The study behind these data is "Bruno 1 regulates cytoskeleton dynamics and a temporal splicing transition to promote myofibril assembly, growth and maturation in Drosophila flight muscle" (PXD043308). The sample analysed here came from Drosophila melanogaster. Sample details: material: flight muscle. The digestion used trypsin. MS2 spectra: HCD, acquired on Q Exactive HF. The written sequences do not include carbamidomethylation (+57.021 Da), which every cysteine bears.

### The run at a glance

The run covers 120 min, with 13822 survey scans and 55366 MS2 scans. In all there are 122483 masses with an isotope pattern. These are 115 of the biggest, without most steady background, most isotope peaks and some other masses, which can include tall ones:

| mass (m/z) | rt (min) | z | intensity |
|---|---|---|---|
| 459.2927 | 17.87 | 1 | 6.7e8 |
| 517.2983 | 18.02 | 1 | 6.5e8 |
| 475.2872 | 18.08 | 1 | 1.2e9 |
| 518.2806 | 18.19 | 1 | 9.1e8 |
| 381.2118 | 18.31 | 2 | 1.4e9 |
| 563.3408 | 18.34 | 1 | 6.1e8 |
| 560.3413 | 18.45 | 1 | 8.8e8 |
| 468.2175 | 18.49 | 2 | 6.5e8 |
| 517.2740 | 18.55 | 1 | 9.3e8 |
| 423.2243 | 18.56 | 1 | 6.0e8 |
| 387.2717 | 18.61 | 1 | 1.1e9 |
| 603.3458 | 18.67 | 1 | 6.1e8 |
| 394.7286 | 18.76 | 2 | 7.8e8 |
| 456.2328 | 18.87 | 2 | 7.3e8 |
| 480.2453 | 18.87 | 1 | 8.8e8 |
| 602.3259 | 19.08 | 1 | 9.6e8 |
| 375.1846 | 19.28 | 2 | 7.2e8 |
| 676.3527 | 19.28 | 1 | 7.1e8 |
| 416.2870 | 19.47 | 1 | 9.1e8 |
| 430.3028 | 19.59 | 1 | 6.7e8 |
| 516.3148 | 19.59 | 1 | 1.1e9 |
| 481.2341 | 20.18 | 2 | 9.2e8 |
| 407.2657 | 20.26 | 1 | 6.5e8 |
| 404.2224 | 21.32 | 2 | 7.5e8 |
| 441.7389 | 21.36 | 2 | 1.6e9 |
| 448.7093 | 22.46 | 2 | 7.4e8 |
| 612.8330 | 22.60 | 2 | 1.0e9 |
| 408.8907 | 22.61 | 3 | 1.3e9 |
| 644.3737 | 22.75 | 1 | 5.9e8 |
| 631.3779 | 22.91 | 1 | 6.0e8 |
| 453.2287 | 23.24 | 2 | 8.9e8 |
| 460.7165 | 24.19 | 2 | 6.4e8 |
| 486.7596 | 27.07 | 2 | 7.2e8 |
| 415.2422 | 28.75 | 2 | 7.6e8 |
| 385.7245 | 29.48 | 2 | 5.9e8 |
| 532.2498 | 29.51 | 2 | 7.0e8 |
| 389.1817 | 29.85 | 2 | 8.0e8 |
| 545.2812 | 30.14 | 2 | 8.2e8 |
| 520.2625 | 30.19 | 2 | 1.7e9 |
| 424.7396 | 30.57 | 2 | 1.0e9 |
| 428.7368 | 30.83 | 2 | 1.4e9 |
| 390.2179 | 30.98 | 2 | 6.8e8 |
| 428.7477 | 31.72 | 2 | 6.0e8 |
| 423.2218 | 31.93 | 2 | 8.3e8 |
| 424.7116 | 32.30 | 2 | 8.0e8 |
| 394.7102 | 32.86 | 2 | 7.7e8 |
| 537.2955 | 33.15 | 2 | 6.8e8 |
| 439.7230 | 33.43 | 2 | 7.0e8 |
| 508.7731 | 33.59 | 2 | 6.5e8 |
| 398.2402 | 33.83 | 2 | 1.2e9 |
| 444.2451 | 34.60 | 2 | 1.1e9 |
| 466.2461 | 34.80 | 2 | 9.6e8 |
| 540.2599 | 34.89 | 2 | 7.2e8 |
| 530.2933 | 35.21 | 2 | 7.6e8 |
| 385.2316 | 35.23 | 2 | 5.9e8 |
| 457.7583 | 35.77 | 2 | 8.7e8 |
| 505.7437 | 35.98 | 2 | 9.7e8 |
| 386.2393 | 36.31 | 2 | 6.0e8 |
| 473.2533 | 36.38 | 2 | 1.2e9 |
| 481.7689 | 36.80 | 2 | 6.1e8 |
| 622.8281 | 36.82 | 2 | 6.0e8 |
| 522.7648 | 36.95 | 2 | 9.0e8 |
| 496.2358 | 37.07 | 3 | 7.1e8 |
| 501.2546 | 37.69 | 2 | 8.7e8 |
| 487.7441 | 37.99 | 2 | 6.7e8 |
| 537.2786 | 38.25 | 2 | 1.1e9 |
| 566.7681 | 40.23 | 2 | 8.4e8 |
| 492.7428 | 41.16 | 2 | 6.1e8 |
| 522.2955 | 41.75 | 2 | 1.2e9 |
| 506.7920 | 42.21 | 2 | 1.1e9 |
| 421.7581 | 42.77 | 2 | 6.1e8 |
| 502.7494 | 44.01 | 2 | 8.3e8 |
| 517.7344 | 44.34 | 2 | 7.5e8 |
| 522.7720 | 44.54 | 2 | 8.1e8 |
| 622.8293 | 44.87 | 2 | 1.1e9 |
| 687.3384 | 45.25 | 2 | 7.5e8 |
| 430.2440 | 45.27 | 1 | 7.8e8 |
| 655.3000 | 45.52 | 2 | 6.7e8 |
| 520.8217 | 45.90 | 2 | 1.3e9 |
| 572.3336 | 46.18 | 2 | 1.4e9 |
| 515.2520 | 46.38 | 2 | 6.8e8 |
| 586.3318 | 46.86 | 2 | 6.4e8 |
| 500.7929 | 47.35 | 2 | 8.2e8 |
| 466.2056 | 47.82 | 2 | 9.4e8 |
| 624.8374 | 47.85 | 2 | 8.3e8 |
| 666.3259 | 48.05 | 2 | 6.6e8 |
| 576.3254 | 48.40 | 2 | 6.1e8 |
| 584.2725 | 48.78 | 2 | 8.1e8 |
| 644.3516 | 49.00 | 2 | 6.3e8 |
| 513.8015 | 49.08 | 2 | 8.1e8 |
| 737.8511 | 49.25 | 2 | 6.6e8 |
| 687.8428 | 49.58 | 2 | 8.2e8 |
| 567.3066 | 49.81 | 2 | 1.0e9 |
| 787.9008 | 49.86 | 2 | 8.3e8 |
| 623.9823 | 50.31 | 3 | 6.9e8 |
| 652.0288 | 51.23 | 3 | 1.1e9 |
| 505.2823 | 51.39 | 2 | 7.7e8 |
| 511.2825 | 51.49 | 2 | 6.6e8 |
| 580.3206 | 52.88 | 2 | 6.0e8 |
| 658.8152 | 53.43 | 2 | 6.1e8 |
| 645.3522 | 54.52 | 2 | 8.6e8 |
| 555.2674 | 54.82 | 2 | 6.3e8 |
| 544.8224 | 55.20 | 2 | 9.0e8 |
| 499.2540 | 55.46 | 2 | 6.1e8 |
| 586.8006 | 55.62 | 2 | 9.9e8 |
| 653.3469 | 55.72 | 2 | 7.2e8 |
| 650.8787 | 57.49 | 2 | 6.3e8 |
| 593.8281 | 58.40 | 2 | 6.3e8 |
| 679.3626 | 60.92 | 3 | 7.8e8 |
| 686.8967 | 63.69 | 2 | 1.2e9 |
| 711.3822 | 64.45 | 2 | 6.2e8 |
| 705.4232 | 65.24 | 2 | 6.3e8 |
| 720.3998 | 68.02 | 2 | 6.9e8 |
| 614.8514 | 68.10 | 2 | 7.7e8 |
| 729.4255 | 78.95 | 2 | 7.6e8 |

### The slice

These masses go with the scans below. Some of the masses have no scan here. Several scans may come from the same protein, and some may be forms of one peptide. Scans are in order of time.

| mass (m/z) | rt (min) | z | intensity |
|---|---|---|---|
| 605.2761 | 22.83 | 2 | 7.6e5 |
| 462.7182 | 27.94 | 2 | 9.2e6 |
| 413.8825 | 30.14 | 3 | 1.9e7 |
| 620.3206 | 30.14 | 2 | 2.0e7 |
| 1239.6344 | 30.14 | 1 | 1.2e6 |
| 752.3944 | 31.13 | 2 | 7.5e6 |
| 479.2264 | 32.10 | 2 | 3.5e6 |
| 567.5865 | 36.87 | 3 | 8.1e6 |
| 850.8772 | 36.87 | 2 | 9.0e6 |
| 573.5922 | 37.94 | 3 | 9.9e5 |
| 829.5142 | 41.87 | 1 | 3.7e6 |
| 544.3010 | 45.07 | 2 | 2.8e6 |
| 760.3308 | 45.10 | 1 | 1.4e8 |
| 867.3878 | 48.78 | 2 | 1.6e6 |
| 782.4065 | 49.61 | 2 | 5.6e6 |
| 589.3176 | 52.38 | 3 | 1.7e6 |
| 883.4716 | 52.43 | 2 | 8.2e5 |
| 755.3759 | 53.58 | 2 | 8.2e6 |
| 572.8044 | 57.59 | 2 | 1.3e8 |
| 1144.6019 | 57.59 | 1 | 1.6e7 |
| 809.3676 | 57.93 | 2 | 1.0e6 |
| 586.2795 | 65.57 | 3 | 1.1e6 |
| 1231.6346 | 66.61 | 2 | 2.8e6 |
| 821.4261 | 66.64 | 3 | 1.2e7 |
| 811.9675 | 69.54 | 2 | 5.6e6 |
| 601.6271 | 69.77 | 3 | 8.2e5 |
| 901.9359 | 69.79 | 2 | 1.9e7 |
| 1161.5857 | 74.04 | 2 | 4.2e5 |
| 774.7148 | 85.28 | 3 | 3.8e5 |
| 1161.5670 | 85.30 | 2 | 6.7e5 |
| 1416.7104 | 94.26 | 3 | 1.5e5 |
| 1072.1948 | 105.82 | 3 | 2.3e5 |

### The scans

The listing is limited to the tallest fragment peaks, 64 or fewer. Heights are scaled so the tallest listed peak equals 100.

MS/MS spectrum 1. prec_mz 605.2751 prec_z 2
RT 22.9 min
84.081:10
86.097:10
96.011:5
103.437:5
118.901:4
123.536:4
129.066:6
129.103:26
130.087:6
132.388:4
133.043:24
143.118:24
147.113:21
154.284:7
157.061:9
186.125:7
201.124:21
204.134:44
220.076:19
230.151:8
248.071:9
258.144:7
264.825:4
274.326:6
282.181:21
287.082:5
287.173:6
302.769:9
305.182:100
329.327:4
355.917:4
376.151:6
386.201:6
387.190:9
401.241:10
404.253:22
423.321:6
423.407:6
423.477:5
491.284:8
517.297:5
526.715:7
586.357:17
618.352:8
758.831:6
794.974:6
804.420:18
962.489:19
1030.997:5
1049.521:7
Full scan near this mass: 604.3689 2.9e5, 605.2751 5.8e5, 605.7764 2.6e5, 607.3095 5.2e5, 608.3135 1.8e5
Rank 1: CSGTGETIQEK (99%)
What each peak is: 129.103 [y(1)-18], 133.043 [a(1)], 147.113 [y(1)], 220.076 [a(2)], 962.489 [y(9)], 804.420 [y(7)], 86.097 [L/I immonium], 84.081 [K-17 immonium], 387.190 [y(3)-17], 248.071 [b(2)], 618.352 [y(5)], 258.144 [y(2)-18], 1049.521 [y(10)], 386.201 [y(3)-18], 130.087 [y(1)-17], 517.297 [y(4)], 287.082 [b(3)-18]

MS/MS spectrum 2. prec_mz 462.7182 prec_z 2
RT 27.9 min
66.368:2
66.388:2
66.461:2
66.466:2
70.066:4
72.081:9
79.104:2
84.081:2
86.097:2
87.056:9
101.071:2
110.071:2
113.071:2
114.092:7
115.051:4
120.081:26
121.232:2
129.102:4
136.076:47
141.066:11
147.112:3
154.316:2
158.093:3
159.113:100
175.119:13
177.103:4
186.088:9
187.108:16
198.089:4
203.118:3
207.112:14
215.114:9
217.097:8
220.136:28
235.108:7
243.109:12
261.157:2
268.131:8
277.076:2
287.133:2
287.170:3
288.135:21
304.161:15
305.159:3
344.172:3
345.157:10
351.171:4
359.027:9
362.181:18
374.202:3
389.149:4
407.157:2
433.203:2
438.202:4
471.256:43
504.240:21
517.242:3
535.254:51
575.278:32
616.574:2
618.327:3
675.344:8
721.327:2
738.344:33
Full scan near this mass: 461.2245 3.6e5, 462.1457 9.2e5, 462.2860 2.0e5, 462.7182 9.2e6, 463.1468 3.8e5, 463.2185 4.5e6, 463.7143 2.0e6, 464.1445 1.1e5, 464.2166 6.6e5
Rank 1: GGAGFPSGM[+15.9949]K (99%)
What each peak is: 535.254 [y(5)], 471.256 [y(5)-64], 120.081 [F immonium], 243.109 [b(4)], 87.056 [a(2)], 215.114 [a(4)], 186.088 [b(3)], 675.344 [y(7)-64], 268.131 [y(5)(2+)], 438.202 [y(4)], 115.051 [b(2)], 129.102 [y(1)-18], 70.066 [P immonium], 351.171 [y(3)], 389.149 [internal PSGM[+15.9949]], 147.112 [y(1)], 517.242 [y(5)-18], 618.327 [y(6)-64], 158.093 [a(3)], 374.202 [y(4)-64], 287.170 [y(3)-64], 721.327 [y(7)-18], 84.081 [K-17 immonium]
Looks chimeric with: SVYAAEER (2+), giving 175.119 [y(1)], 187.108 [b(2)], 304.161 [y(2)], 433.203 [y(3)], 504.240 [y(4)], 575.278 [y(5)], 738.344 [y(6)]

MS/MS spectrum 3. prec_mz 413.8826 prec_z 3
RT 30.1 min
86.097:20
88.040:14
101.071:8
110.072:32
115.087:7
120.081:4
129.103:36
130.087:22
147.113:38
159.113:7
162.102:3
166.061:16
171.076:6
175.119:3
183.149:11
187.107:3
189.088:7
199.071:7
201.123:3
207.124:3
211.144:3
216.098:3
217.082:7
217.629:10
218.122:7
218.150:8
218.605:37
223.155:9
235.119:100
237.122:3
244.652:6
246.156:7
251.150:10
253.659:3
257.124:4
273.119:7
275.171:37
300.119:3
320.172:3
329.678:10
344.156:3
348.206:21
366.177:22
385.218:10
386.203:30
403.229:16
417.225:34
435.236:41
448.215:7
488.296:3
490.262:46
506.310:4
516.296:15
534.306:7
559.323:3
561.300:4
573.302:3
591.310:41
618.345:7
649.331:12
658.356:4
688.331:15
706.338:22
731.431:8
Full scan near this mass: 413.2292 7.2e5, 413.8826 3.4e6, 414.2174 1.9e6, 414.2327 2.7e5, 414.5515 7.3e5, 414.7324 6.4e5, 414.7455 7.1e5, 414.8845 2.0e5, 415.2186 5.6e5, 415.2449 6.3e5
Rank 1: PHISVDTSQGAK (99%)
What each peak is: 235.119 [b(2)], 490.262 [y(5)], 435.236 [b(4)], 591.310 [y(6)], 147.113 [y(1)], 275.171 [y(3)], 129.103 [y(1)-18], 417.225 [b(4)-18], 110.072 [H immonium], 386.203 [y(4)-17], 130.087 [y(1)-17], 706.338 [y(7)], 348.206 [b(3)], 86.097 [L/I immonium], 403.229 [y(4)], 516.296 [b(5)-18], 688.331 [y(7)-18], 88.040 [D immonium], 649.331 [b(6)], 251.150 [internal HI], 385.218 [y(4)-18], 223.155 [internal HI-28], 218.150 [y(2)], 101.071 [Q immonium], 199.071 [internal DT-18], 273.119 [internal SQG], 534.306 [b(5)], 189.088 [internal TS], 218.122 [b(4)(2+)], 159.113 [internal SV-28], 217.082 [internal DT], 171.076 [internal TS-18], 257.124 [internal QGA], 506.310 [a(5)], 216.098 [internal SQ], 207.124 [a(2)], 237.122 [y(5)-17(2+)], 201.123 [y(2)-17], 573.302 [y(6)-18], 187.107 [internal SV], 344.156 [internal SQGA]

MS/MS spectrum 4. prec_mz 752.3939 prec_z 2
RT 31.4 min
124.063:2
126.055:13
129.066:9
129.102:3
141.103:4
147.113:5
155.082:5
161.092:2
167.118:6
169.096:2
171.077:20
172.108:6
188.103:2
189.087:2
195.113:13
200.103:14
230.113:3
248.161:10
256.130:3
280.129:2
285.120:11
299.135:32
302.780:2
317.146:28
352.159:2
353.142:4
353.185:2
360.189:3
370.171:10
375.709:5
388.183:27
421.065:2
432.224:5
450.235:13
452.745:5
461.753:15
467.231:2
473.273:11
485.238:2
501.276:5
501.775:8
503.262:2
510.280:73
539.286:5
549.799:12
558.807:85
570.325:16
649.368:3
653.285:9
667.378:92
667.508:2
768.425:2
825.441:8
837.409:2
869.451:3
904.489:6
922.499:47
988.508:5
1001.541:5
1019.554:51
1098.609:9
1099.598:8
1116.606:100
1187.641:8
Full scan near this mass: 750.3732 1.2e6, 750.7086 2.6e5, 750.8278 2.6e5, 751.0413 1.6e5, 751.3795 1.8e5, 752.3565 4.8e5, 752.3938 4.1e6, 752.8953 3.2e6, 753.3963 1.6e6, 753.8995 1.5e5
Rank 1: STQAPPPGTPPPQTK (99%)
What each peak is: 1116.606 [y(11)], 667.378 [y(6)], 558.807 [y(11)(2+)], 510.280 [y(10)(2+)], 1019.554 [y(10)], 922.499 [y(9)], 299.135 [b(3)-18], 317.146 [b(3)], 388.183 [b(4)], 171.077 [b(2)-18], 570.325 [y(5)], 461.753 [y(9)(2+)], 200.103 [internal QA], 450.235 [internal PPPGT], 195.113 [internal PP], 549.799 [y(11)-18(2+)], 473.273 [y(4)], 248.161 [y(2)], 370.171 [b(4)-18], 1187.641 [y(12)], 825.441 [y(8)], 167.118 [internal PP-28], 904.489 [y(9)-18], 172.108 [internal QA-28], 452.745 [y(9)-18(2+)], 1001.541 [y(10)-18], 147.113 [y(1)], 155.082 [internal PG], 375.709 [y(7)-18(2+)], 501.276 [y(10)-18(2+)], 141.103 [internal AP-28], 129.102 [y(1)-18], 256.130 [internal PGT], 649.368 [y(6)-18], 230.113 [internal TQ], 360.189 [a(4)], 189.087 [b(2)], 161.092 [a(2)], 169.096 [internal AP], 353.185 [internal PPGT], 485.238 [b(5)], 768.425 [y(7)], 837.409 [b(9)]

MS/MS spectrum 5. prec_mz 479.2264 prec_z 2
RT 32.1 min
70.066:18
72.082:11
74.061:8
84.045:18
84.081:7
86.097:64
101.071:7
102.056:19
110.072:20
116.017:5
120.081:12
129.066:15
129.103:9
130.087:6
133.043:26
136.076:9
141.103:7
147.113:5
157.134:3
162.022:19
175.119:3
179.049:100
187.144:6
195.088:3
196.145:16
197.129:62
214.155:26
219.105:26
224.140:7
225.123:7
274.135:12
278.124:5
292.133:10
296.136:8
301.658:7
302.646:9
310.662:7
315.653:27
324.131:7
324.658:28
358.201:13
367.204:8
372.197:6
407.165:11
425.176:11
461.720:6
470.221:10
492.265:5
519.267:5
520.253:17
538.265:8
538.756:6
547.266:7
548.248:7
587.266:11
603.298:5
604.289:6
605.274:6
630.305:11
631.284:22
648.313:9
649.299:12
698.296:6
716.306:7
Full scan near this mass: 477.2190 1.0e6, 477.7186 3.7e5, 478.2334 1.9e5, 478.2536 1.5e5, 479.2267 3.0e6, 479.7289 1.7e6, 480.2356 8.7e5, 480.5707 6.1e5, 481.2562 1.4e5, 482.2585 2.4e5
Rank 1: QIEGHTIC (98%)
What each peak is: 179.049 [y(1)], 86.097 [L/I immonium], 324.658 [b(6)-18(2+)], 214.155 [a(2)], 133.043 [C(cam) immonium], 110.072 [H immonium], 102.056 [E immonium], 84.045 [E-18 immonium], 649.299 [b(6)-17], 274.135 [b(5)-18(2+)], 425.176 [internal EGHT], 587.266 [y(5)], 292.133 [y(2)], 470.221 [prec-18(2+)], 648.313 [b(6)-18], 74.061 [T immonium], 296.136 [internal GHT], 547.266 [b(5)-18], 324.131 [internal EGH], 224.140 [b(2)-18], 716.306 [y(6)], 225.123 [b(2)-17], 101.071 [a(1)], 548.248 [b(5)-17], 698.296 [y(6)-18], 278.124 [internal GHT-18]

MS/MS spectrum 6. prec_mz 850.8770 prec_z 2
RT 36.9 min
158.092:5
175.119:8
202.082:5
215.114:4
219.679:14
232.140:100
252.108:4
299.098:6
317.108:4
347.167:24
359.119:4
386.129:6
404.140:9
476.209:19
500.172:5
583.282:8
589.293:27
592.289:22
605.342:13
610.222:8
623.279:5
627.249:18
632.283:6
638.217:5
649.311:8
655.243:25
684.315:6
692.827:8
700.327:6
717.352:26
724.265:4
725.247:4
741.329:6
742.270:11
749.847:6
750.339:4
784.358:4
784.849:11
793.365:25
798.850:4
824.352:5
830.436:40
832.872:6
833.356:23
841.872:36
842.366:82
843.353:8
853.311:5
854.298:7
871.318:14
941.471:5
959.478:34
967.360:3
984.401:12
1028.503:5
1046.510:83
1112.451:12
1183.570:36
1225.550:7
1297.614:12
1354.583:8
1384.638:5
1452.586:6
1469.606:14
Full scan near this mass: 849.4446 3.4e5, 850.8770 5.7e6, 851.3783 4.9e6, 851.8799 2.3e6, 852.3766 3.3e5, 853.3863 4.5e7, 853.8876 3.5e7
Rank 1: DSNSNHSELQLEDGR (99%)
What each peak is: 232.140 [y(2)], 1046.510 [y(9)], 842.366 [prec-17(2+)], 830.436 [y(7)], 841.872 [prec-18(2+)], 1183.570 [y(10)], 959.478 [y(8)], 589.293 [y(5)], 717.352 [y(6)], 655.243 [b(6)], 793.365 [y(14)(2+)], 347.167 [y(3)], 592.289 [y(10)(2+)], 476.209 [y(4)], 627.249 [a(6)], 1469.606 [b(13)], 871.318 [b(8)], 984.401 [b(9)], 1297.614 [y(11)], 1112.451 [b(10)], 742.270 [b(7)], 784.849 [y(14)-17(2+)], 404.140 [b(4)], 649.311 [y(11)(2+)], 1354.583 [b(12)], 692.827 [y(12)(2+)], 583.282 [y(10)-18(2+)], 175.119 [y(1)], 854.298 [b(8)-17], 1225.550 [b(11)], 700.327 [y(6)-17], 749.847 [y(13)(2+)], 299.098 [b(3)-18], 1452.586 [b(13)-17], 386.129 [b(4)-18], 741.329 [y(13)-17(2+)], 684.315 [y(12)-17(2+)], 853.311 [b(8)-18], 638.217 [b(6)-17], 500.172 [b(5)-18], 941.471 [y(8)-18], 202.082 [internal SN], 1384.638 [y(12)], 1028.503 [y(9)-18], 158.092 [y(1)-17], 252.108 [internal NH], 724.265 [b(7)-18], 317.108 [b(3)], 725.247 [b(7)-17], 784.358 [y(14)-18(2+)], 215.114 [y(2)-17]

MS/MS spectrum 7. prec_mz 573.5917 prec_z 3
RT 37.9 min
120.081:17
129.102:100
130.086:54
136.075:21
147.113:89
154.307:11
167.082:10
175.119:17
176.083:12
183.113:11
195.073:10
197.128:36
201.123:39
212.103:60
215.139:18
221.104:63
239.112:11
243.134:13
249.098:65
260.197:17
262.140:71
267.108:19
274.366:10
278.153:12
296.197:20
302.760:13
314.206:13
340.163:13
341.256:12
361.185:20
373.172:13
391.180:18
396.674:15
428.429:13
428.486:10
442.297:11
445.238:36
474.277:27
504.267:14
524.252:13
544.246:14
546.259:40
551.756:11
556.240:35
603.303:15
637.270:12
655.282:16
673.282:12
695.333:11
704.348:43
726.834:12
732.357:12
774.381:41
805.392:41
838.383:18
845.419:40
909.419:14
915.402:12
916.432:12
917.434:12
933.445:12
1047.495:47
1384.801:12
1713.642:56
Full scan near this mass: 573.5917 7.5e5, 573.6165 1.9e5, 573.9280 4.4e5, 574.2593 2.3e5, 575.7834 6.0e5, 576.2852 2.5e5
Rank 1: EHSTFAHAGQDLM[+15.9949]MK (95%)
What each peak is: 129.102 [y(1)-18], 147.113 [y(1)], 249.098 [b(2)-18], 130.086 [y(1)-17], 774.381 [y(7)-64], 845.419 [y(8)-64], 474.277 [y(4)-64], 267.108 [b(2)], 838.383 [y(7)], 391.180 [y(6)(2+)], 120.081 [F immonium], 655.282 [b(6)-18], 396.674 [b(7)-18(2+)], 909.419 [y(8)], 726.834 [y(13)(2+)], 278.153 [y(2)], 673.282 [b(6)], 239.112 [a(2)]

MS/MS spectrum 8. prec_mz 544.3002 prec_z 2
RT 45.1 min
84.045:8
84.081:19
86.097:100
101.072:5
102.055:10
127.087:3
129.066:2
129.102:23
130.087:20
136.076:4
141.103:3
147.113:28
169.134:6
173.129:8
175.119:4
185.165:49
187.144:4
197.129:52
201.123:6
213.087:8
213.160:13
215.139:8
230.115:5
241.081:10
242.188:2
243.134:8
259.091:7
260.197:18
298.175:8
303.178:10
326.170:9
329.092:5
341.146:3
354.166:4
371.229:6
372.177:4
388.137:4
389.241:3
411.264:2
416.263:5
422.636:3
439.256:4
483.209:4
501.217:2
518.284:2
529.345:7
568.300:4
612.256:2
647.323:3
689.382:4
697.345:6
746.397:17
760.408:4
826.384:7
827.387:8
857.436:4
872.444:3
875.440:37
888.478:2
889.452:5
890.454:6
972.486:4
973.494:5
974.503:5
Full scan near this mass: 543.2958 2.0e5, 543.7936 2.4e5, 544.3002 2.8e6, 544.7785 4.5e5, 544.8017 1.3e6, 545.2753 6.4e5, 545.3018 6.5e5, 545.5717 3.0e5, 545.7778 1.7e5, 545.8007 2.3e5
Rank 1: LVEGCLIAGR (99%)
What each peak is: 86.097 [L/I immonium], 185.165 [a(2)], 875.440 [y(8)], 746.397 [y(7)], 213.160 [b(2)], 102.055 [E immonium], 303.178 [y(3)], 84.045 [E-18 immonium], 529.345 [y(5)], 416.263 [y(4)], 974.503 [y(9)], 175.119 [y(1)], 689.382 [y(6)], 857.436 [y(8)-18]

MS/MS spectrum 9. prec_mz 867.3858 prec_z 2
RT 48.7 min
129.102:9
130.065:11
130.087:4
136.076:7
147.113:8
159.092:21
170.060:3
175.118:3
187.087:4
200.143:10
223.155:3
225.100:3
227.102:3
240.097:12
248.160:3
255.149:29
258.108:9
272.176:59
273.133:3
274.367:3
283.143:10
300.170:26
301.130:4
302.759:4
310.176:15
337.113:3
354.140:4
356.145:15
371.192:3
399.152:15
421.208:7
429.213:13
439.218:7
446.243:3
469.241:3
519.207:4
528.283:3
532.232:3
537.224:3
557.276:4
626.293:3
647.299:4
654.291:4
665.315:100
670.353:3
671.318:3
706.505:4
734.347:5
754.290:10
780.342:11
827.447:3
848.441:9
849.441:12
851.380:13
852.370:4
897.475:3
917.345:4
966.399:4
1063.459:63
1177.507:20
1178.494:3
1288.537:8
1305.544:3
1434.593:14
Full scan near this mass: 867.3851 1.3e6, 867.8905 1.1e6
Rank 1: WLEQNPDADPEEYK (99%)
What each peak is: 665.315 [y(5)], 1063.459 [y(9)], 272.176 [a(2)], 300.170 [b(2)], 159.092 [W immonium], 1177.507 [y(10)], 356.145 [internal PEE], 399.152 [internal PDAD], 310.176 [y(2)], 1434.593 [y(12)], 851.380 [y(7)], 429.213 [b(3)], 240.097 [internal EQ-18], 780.342 [y(6)], 258.108 [internal EQ], 129.102 [y(1)-18], 147.113 [y(1)], 1288.537 [y(11)-17], 421.208 [y(3)-18], 136.076 [Y immonium], 439.218 [y(3)], 966.399 [y(8)], 654.291 [b(5)-17], 519.207 [internal PEEY], 647.299 [y(5)-18], 130.087 [y(1)-17], 557.276 [b(4)], 532.232 [y(9)(2+)], 371.192 [internal LEQ], 227.102 [internal PE], 671.318 [b(5)]

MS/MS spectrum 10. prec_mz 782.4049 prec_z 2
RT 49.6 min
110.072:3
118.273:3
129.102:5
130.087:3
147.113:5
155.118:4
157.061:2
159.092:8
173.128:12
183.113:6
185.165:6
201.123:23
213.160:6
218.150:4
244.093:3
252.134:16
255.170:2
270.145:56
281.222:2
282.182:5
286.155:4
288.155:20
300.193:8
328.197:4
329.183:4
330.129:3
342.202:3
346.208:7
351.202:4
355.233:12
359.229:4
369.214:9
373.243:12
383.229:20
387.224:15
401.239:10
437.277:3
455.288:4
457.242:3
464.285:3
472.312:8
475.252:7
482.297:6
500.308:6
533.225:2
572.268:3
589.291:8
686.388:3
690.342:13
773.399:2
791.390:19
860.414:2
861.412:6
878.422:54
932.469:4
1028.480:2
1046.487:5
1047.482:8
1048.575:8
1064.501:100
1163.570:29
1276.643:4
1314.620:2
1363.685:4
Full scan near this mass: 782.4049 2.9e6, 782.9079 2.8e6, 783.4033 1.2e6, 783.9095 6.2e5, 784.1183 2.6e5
Rank 1: LSSLVWSTTNEQAK (99%)
What each peak is: 1064.501 [y(9)], 270.145 [b(3)-18], 878.422 [y(8)], 1163.570 [y(10)], 201.123 [b(2)], 288.155 [b(3)], 383.229 [b(4)-18], 791.390 [y(7)], 387.224 [internal SSLV], 690.342 [y(6)], 173.128 [a(2)], 373.243 [a(4)], 401.239 [b(4)], 159.092 [W immonium], 589.291 [y(5)], 300.193 [internal SLV], 472.312 [a(5)], 1047.482 [y(9)-17], 346.208 [y(3)], 475.252 [y(4)], 185.165 [internal LV-28], 213.160 [internal LV], 183.113 [b(2)-18], 500.308 [b(5)], 482.297 [b(5)-18], 1046.487 [y(9)-18], 147.113 [y(1)], 129.102 [y(1)-18], 282.182 [internal SLV-18], 329.183 [y(3)-17], 218.150 [y(2)], 286.155 [internal VW], 1363.685 [y(12)], 328.197 [y(3)-18], 1276.643 [y(11)], 244.093 [internal NE], 130.087 [y(1)-17], 686.388 [b(6)], 572.268 [y(5)-17], 457.242 [y(4)-18], 860.414 [y(8)-18], 773.399 [prec-18(2+)]

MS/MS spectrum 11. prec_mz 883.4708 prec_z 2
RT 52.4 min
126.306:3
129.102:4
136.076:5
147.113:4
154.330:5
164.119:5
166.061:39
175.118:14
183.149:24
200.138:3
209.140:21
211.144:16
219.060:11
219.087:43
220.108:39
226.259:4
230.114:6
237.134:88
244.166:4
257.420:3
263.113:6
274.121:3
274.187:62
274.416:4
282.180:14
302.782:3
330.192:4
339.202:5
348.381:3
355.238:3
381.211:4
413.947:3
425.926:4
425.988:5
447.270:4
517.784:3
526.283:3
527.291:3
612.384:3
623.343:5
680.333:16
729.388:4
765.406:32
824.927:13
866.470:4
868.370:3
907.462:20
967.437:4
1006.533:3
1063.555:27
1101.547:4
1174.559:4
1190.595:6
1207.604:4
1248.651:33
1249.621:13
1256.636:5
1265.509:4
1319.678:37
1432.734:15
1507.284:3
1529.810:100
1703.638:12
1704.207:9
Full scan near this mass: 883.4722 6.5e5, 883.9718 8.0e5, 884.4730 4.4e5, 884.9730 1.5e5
Rank 1: VHPLAGQGVNLGFSDVR (99%)
What each peak is: 1529.810 [y(15)], 237.134 [b(2)], 274.187 [y(2)], 1319.678 [y(13)], 1248.651 [y(12)], 765.406 [y(15)(2+)], 1063.555 [y(10)], 183.149 [internal PL-28], 209.140 [a(2)], 907.462 [y(8)], 211.144 [internal PL], 680.333 [y(6)], 1432.734 [y(14)], 175.118 [y(1)], 282.180 [internal PLA], 824.927 [y(16)-18(2+)], 339.202 [internal PLAG], 447.270 [b(4)], 1006.533 [y(9)]

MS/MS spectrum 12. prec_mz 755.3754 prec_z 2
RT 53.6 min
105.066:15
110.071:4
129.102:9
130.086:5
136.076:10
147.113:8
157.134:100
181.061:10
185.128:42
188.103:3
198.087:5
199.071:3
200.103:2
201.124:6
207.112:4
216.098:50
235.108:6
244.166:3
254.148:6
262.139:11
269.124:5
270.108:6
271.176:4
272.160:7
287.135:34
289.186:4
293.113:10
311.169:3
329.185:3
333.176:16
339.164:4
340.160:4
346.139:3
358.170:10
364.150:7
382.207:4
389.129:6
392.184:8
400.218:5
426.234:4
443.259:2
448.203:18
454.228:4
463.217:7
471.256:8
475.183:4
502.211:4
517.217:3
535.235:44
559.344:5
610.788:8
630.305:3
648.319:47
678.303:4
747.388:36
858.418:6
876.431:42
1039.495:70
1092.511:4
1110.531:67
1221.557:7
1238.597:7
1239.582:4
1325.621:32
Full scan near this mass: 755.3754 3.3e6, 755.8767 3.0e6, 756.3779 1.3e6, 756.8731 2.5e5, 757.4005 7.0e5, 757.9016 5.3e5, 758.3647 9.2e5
Rank 1: AISQAYEVLSDADK (99%)
What each peak is: 157.134 [a(2)], 1039.495 [y(9)], 1110.531 [y(10)], 216.098 [internal SQ], 648.319 [y(6)], 535.235 [y(5)], 876.431 [y(8)], 185.128 [b(2)], 747.388 [y(7)], 287.135 [internal SQA], 1325.621 [y(12)], 448.203 [y(4)], 333.176 [y(3)], 262.139 [y(2)], 293.113 [internal YE], 136.076 [Y immonium], 129.102 [y(1)-18], 392.184 [internal YEV], 147.113 [y(1)], 610.788 [y(11)-18(2+)], 471.256 [b(5)], 1221.557 [y(11)-17], 364.150 [internal AYE], 463.217 [internal AYEV], 1238.597 [y(11)], 272.160 [b(3)], 858.418 [y(8)-18], 235.108 [internal AY], 201.124 [internal IS], 254.148 [b(3)-18], 389.129 [internal SDAD], 130.086 [y(1)-17], 400.218 [b(4)], 198.087 [internal SQ-18], 269.124 [internal SQA-18], 454.228 [b(5)-17], 382.207 [b(4)-18], 207.112 [internal AY-28], 1092.511 [y(10)-18], 244.166 [a(3)], 346.139 [internal AYE-18], 630.305 [y(6)-18], 188.103 [internal SQ-28], 200.103 [internal QA], 443.259 [a(5)]

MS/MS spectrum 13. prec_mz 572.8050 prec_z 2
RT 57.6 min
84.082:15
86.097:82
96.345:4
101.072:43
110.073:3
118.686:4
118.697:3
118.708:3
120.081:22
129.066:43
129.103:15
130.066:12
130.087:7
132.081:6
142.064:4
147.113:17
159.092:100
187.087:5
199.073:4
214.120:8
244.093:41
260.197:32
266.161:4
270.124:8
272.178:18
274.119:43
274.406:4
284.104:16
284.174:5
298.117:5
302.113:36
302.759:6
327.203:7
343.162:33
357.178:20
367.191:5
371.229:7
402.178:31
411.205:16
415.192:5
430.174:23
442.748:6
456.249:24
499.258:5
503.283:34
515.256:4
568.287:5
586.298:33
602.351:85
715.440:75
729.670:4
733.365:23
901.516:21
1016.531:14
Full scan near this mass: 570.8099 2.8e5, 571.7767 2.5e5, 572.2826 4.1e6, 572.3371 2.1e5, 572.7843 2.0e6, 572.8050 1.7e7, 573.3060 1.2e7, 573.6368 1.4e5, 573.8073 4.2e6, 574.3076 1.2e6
Rank 1: GADWIVNEIK (99%)
What each peak is: 159.092 [W immonium], 602.351 [y(5)], 86.097 [L/I immonium], 715.440 [y(6)], 274.119 [internal DW-28], 101.072 [a(2)], 129.066 [b(2)], 244.093 [b(3)], 302.113 [internal DW], 503.283 [y(4)], 343.162 [internal VNE], 260.197 [y(2)], 402.178 [a(4)], 456.249 [internal IVNE], 430.174 [b(4)], 901.516 [y(7)], 357.178 [internal NEI], 147.113 [y(1)], 129.103 [y(1)-18], 84.082 [K-17 immonium], 214.120 [internal VN], 130.087 [y(1)-17], 371.229 [y(3)-18], 327.203 [internal IVN], 442.748 [y(7)-17(2+)]

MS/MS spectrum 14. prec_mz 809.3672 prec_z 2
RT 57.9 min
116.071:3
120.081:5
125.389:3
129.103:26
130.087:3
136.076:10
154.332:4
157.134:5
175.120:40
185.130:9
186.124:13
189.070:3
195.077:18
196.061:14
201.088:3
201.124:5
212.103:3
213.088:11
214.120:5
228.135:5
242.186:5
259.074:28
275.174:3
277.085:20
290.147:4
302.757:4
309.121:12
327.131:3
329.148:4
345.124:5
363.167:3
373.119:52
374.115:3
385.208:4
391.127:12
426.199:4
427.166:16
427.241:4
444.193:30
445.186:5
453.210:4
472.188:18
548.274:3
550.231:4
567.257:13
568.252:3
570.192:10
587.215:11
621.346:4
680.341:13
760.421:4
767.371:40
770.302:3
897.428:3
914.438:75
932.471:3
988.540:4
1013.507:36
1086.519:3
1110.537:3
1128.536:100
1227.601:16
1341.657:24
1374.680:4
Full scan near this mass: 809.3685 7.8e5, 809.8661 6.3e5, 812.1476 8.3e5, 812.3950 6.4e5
Rank 1: EM[+15.9949]NVDVFSLNYDR (99%)
What each peak is: 1128.536 [y(9)], 914.438 [y(7)], 373.119 [b(3)-18], 175.120 [y(1)], 767.371 [y(6)], 1013.507 [y(8)], 259.074 [b(2)-18], 1341.657 [y(11)], 277.085 [b(2)], 472.188 [b(4)-18], 1227.601 [y(10)], 567.257 [y(4)], 680.341 [y(5)], 186.124 [internal NV-28], 391.127 [b(3)], 213.088 [b(2)-64], 587.215 [b(5)-18], 136.076 [Y immonium], 120.081 [F immonium], 214.120 [internal NV], 228.135 [internal LN], 201.124 [internal SL], 453.210 [y(3)], 290.147 [y(2)], 426.199 [b(4)-64], 329.148 [internal NVD], 550.231 [y(4)-17], 1110.537 [y(9)-18], 327.131 [b(3)-64]

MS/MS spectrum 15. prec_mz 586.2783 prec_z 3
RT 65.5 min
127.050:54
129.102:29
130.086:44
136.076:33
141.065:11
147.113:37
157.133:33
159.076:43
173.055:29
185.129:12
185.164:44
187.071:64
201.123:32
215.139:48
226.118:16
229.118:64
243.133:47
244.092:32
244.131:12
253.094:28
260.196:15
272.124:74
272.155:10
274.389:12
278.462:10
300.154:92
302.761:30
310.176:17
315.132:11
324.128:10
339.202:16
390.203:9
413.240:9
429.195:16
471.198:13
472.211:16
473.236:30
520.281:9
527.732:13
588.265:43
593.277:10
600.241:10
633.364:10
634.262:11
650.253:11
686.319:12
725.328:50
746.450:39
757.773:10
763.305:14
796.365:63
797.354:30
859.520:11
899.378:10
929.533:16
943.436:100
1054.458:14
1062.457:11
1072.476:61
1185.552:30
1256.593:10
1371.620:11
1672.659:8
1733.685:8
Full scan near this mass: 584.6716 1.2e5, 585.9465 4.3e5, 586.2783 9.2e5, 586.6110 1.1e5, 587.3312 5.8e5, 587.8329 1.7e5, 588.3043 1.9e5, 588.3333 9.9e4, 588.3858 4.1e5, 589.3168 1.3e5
Rank 1: GDVIDALEFAHDYYK selected as M+1 (90%)
What each peak is: 943.436 [y(7)], 300.154 [internal IDA], 272.124 [b(3)], 229.118 [internal ID], 187.071 [internal DA], 796.365 [y(6)], 1072.476 [y(8)], 725.328 [y(5)], 215.139 [internal LE-28], 243.133 [internal LE], 130.086 [y(1)-17], 588.265 [y(4)], 159.076 [internal DA-28], 147.113 [y(1)], 136.076 [Y immonium], 157.133 [internal AL-28], 201.123 [internal ID-28], 1185.552 [y(9)], 473.236 [y(3)], 173.055 [b(2)], 129.102 [y(1)-18], 253.094 [internal HD], 310.176 [y(2)], 472.211 [y(7)(2+)], 429.195 [internal DALE], 1054.458 [y(8)-18], 527.732 [y(8)-18(2+)], 471.198 [internal FAHD], 244.131 [a(3)], 185.129 [internal AL], 686.319 [y(11)(2+)], 1371.620 [y(11)], 1256.593 [y(10)], 593.277 [y(9)(2+)], 324.128 [internal AHD], 413.240 [internal IDAL], 390.203 [internal LEF]

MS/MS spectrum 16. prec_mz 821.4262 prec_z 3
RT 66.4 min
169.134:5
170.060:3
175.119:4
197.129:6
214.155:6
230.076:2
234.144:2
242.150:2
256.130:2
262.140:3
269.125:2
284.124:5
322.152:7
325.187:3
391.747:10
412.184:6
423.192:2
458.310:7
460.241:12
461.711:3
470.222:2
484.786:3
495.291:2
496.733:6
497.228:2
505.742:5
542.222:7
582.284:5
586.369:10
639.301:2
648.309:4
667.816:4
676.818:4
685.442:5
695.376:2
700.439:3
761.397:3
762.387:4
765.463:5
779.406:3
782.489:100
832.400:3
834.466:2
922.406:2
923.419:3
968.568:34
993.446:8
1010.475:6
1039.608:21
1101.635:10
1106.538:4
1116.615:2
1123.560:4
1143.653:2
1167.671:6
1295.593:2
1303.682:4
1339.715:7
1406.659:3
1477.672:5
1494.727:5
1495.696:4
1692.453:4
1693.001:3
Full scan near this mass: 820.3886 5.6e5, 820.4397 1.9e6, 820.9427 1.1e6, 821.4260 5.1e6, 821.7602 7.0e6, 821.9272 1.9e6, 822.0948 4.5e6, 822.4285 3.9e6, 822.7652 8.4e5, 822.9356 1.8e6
Rank 1: QIEGHTICALGDGAAWPVQGLIR (99%)
What each peak is: 782.489 [y(7)], 968.568 [y(8)], 1039.608 [y(9)], 391.747 [y(7)(2+)], 586.369 [y(5)], 993.446 [b(9)-17], 1339.715 [y(13)], 458.310 [y(4)], 1010.475 [b(9)], 197.129 [internal PV], 1167.671 [y(11)], 496.733 [b(9)-18(2+)], 214.155 [a(2)], 582.284 [b(11)-17(2+)], 169.134 [internal PV-28], 685.442 [y(6)], 505.742 [b(9)(2+)], 765.463 [y(7)-17], 1477.672 [b(15)-17], 762.387 [b(7)-17], 667.816 [b(13)-18(2+)], 676.818 [b(13)(2+)], 175.119 [y(1)], 1123.560 [b(10)], 1106.538 [b(10)-17], 648.309 [b(12)(2+)], 484.786 [y(8)(2+)], 761.397 [b(7)-18], 461.711 [b(8)-17(2+)], 325.187 [internal PVQ], 779.406 [b(7)], 639.301 [b(12)-18(2+)], 242.150 [b(2)], 497.228 [b(9)-17(2+)], 470.222 [b(8)(2+)], 922.406 [b(8)-17], 495.291 [internal PVQGL], 230.076 [internal GDG]

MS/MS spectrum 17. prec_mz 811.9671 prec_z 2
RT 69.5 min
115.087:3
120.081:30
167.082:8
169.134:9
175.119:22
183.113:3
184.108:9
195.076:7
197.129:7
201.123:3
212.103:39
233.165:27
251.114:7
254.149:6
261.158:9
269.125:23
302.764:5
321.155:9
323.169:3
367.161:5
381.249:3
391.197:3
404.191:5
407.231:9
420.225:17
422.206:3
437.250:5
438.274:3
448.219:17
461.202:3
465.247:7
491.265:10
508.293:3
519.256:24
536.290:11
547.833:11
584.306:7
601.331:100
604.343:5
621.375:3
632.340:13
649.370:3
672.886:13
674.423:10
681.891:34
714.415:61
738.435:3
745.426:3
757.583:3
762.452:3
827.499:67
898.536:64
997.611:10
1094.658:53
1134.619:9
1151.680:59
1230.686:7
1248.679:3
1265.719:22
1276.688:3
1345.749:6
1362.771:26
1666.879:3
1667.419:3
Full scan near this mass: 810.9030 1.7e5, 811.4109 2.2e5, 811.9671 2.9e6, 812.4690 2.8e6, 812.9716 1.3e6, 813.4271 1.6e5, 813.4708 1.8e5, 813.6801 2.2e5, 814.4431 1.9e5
Rank 1: FLPNGPVALLPLTDR (99%)
What each peak is: 601.331 [y(5)], 827.499 [y(7)], 898.536 [y(8)], 714.415 [y(6)], 1151.680 [y(11)], 1094.658 [y(10)], 212.103 [internal PN], 681.891 [y(13)(2+)], 120.081 [F immonium], 233.165 [a(2)], 1362.771 [y(13)], 269.125 [internal PNG], 175.119 [y(1)], 1265.719 [y(12)], 672.886 [y(13)-18(2+)], 547.833 [y(10)(2+)], 997.611 [y(9)], 261.158 [b(2)], 184.108 [internal PN-28], 169.134 [internal PV-28], 465.247 [internal PNGPV], 584.306 [y(5)-17], 197.129 [internal PV], 254.149 [internal GPV], 1345.749 [y(13)-17], 391.197 [y(3)], 738.435 [y(14)(2+)], 381.249 [internal PVAL]

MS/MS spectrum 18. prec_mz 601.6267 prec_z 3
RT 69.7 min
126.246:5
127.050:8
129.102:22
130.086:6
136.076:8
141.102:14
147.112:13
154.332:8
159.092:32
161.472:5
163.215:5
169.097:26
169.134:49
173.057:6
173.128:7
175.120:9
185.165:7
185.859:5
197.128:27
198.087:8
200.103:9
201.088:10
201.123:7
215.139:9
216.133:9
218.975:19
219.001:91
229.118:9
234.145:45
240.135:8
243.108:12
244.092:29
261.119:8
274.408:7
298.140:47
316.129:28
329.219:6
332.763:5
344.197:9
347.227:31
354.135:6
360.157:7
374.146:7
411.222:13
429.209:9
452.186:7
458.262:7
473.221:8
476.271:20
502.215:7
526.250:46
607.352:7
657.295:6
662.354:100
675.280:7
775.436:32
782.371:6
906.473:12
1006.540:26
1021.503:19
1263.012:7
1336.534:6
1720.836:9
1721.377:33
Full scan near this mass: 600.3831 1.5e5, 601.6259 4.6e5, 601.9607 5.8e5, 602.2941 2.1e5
Rank 1: GDAQPAEIDMLWEISK (99%)
What each peak is: 662.354 [y(5)], 298.140 [internal PAE], 526.250 [internal PAEID], 234.145 [y(2)], 159.092 [W immonium], 775.436 [y(6)], 347.227 [y(3)], 244.092 [b(3)], 129.102 [y(1)-18], 476.271 [y(4)], 1021.503 [y(8)], 411.222 [internal PAEI], 147.112 [y(1)], 906.473 [y(7)], 216.133 [y(2)-18], 452.186 [b(5)-17], 360.157 [internal IDM], 458.262 [y(4)-18], 130.086 [y(1)-17], 782.371 [b(8)], 329.219 [y(3)-18], 657.295 [internal PAEIDM], 354.135 [b(4)-18], 173.057 [b(2)]

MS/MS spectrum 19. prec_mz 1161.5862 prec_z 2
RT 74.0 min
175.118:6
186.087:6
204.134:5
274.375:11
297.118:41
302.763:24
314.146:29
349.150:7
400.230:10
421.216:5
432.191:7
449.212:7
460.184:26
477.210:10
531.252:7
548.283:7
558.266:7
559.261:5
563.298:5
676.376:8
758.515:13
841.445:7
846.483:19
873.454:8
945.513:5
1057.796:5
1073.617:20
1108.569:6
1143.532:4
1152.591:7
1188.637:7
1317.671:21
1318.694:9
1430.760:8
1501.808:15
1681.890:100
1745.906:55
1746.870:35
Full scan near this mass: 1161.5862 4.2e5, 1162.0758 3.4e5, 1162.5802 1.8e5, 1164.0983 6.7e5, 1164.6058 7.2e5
Rank 1: unidentified

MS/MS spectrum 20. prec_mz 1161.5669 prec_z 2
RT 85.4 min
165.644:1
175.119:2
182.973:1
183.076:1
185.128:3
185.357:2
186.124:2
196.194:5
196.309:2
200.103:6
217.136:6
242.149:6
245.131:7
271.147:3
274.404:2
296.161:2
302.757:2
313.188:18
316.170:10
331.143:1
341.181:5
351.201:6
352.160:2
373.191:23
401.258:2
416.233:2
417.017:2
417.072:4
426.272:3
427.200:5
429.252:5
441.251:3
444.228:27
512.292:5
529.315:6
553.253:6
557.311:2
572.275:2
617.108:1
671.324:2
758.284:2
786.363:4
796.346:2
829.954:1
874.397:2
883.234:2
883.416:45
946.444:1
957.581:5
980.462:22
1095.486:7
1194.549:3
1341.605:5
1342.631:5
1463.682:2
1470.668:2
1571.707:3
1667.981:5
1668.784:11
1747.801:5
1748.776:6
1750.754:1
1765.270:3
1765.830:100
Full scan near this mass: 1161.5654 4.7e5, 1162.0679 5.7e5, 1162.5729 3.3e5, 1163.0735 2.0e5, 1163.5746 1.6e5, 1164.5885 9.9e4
Rank 1: MLQALPPTEFVDALNEAFCR (99%)
What each peak is: 1765.830 [y(15)], 883.416 [y(15)(2+)], 444.228 [b(4)], 373.191 [b(3)], 980.462 [y(8)], 313.188 [internal LQA], 1668.784 [y(14)], 245.131 [b(2)], 1095.486 [y(9)], 1748.776 [y(15)-17], 217.136 [a(2)], 200.103 [internal QA], 553.253 [y(4)], 242.149 [internal LQ], 529.315 [a(5)], 1341.605 [y(11)], 427.200 [b(4)-17], 1747.801 [y(15)-18], 786.363 [y(13)(2+)], 1571.707 [y(13)], 426.272 [internal LQAL], 1194.549 [y(10)], 185.128 [internal AL], 296.161 [internal PPT], 557.311 [b(5)], 572.275 [internal PPTEF], 175.119 [y(1)], 416.233 [a(4)], 671.324 [y(11)(2+)], 1470.668 [y(12)], 874.397 [y(15)-18(2+)], 796.346 [y(6)]

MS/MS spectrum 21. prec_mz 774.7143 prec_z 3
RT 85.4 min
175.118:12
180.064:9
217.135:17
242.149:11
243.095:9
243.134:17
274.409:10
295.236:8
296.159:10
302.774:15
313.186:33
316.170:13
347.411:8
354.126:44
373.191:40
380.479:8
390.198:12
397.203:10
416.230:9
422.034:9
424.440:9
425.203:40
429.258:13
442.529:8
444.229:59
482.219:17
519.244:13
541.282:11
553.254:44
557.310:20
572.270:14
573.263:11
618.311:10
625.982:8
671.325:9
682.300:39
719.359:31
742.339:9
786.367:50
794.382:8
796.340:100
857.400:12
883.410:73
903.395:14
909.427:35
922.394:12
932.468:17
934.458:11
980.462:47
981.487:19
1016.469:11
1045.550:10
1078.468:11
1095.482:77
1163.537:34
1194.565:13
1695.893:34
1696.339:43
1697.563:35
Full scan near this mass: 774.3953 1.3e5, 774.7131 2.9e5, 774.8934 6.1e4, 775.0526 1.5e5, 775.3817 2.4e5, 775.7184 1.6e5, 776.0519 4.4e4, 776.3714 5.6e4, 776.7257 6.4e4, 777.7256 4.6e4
Same neutral mass as scan 20, at another charge and at about the same time. Recurring here: scan 20's y(4), y(6), y(8), y(9), y(10), y(11)(2+), y(13)(2+) and y(15)(2+).
Rank 1: MLQALPPTEFVDALNEAFCR (99%)
What each peak is: 796.340 [y(6)], 1095.482 [y(9)], 883.410 [y(15)(2+)], 444.229 [b(4)], 786.367 [y(13)(2+)], 980.462 [y(8)], 553.254 [y(4)], 425.203 [internal PPTE], 373.191 [b(3)], 682.300 [y(5)], 909.427 [y(7)], 313.186 [internal LQA], 557.310 [b(5)], 217.135 [a(2)], 482.219 [y(3)], 572.270 [internal PPTEF], 1194.565 [y(10)], 175.118 [y(1)], 1078.468 [y(9)-17], 242.149 [internal LQ], 296.159 [internal PPT], 416.230 [a(4)], 671.325 [y(11)(2+)]

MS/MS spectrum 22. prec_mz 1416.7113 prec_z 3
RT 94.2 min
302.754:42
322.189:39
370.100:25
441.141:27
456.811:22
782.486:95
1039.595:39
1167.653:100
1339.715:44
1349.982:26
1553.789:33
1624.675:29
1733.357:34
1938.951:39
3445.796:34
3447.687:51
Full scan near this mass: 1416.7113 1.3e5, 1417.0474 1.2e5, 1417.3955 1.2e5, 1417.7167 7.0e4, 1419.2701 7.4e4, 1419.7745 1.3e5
Rank 1: GDAQPAEIDMLWEISKQ[+0.9840]IEGHTICALGDGAAWPVQGLIR selected as M+1 (45%); else GDAQPAEIDMLWEISKQIEGHTICALGDGAAWPVQGLIR selected as M+2 (10%); else other (45%)
Either deamidation, or the instrument picked a heavier isotope.
What each peak is under the best match: 1167.653 [y(11)], 782.486 [y(7)], 3447.687 [y(31)-18], 1339.715 [y(13)], 1039.595 [y(9)], 1733.357 [y(31)(2+)], 1553.789 [y(28)(2+)]

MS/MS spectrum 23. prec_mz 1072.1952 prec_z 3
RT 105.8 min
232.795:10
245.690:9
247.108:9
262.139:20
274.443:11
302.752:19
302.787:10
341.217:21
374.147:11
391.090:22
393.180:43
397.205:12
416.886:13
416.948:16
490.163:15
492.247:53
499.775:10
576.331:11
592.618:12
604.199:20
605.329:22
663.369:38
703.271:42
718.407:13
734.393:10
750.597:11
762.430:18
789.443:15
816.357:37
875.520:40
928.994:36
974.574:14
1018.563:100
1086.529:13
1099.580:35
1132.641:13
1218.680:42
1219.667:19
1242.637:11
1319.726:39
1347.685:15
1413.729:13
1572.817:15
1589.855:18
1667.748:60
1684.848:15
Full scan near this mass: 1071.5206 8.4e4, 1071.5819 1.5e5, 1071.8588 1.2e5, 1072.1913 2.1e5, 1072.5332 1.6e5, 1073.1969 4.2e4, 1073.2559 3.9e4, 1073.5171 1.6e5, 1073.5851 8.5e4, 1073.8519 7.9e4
Rank 1: NVCDDVIM[+15.9949]DFDGLIAAQTSLGTAAIIVMDK selected as M+2 (90%)
What each peak is: 1018.563 [y(10)], 492.247 [y(4)], 393.180 [y(3)], 703.271 [b(6)], 1218.680 [y(12)], 1319.726 [y(13)], 816.357 [b(7)], 605.329 [y(5)], 391.090 [internal CDD], 262.139 [y(2)], 604.199 [b(5)], 1589.855 [y(16)], 789.443 [y(7)], 1572.817 [y(16)-17], 718.407 [y(6)], 374.147 [b(3)]

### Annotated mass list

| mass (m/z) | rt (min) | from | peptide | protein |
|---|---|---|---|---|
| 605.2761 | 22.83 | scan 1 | CSGTGETIQEK | Droj2 |
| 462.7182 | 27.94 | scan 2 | GGAGFPSGM[+15.9949]K | ND-51 |
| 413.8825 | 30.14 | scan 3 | PHISVDTSQGAK | Hsc70-3 |
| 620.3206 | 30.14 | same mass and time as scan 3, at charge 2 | PHISVDTSQGAK | Hsc70-3 |
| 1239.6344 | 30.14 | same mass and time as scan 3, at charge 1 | PHISVDTSQGAK | Hsc70-3 |
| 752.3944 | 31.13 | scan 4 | STQAPPPGTPPPQTK | ND-51 |
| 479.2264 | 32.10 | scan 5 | QIEGHTIC | ND-51 |
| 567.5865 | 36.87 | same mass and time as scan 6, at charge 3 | DSNSNHSELQLEDGR | Coq6 |
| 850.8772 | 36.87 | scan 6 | DSNSNHSELQLEDGR | Coq6 |
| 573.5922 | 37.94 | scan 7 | EHSTFAHAGQDLM[+15.9949]MK | Droj2 |
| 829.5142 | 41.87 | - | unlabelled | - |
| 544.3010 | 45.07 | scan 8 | LVEGCLIAGR | ND-51 |
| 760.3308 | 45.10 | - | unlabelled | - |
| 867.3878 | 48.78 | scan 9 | WLEQNPDADPEEYK | Hsc70-3 |
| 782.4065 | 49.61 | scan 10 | LSSLVWSTTNEQAK | Coq6 |
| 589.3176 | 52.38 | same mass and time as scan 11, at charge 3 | VHPLAGQGVNLGFSDVR | Coq6 |
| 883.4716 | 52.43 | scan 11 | VHPLAGQGVNLGFSDVR | Coq6 |
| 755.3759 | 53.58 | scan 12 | AISQAYEVLSDADK | Droj2 |
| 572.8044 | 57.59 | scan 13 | GADWIVNEIK | ND-51 |
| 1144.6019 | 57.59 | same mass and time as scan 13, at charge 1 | GADWIVNEIK | ND-51 |
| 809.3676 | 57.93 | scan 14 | EM[+15.9949]NVDVFSLNYDR | Coq6 |
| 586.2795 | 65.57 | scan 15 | GDVIDALEFAHDYYK selected as M+1 | mRpS30 |
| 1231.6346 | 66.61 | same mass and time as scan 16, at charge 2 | QIEGHTICALGDGAAWPVQGLIR | ND-51 |
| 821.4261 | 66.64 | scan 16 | QIEGHTICALGDGAAWPVQGLIR | ND-51 |
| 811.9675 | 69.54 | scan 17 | FLPNGPVALLPLTDR | Coq6 |
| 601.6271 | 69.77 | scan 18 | GDAQPAEIDMLWEISK | ND-51 |
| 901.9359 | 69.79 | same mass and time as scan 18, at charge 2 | GDAQPAEIDMLWEISK | ND-51 |
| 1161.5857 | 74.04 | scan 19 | unlabelled | - |
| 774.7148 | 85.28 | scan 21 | MLQALPPTEFVDALNEAFCR | Coq6 |
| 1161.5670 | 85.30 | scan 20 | MLQALPPTEFVDALNEAFCR | Coq6 |
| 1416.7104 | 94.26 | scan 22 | GDAQPAEIDMLWEISKQ[+0.9840]IEGHTICALGDGAAWPVQGLIR selected as M+1 (only a guess) | ND-51, if the peptide is right |
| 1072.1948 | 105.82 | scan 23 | NVCDDVIM[+15.9949]DFDGLIAAQTSLGTAAIIVMDK selected as M+2 | ND-51 |

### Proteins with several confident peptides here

- Scans 1, 7 and 12: 3 peptides of DnaJ-like-2, isoform A (Droj2, Q9VFV9). These scans cover residues 47-60, 186-196 and 253-267 of its 403 residues.
- Scans 2, 4, 5, 8, 13, 16, 18 and 23: 8 peptides of NADH dehydrogenase [ubiquinone] flavoprotein 1, mitochondrial (ND-51, Q9VMI3). These scans cover residues 30-44, 87-96, 104-113, 153-162, 345-374 and 417-455 of its 474 residues. Scan 22 may belong here too.
- Scans 3 and 9: 2 peptides of Endoplasmic reticulum chaperone BiP (Hsc70-3, P29844). These scans cover residues 127-138 and 604-617 of its 656 residues.
- Scans 6, 10, 11, 14, 17, 20 and 21: 6 peptides of Ubiquinone biosynthesis monooxygenase COQ6, mitochondrial (Coq6, Q9VMQ5). These scans cover residues 192-206, 226-238, 261-309 and 379-395 of its 477 residues.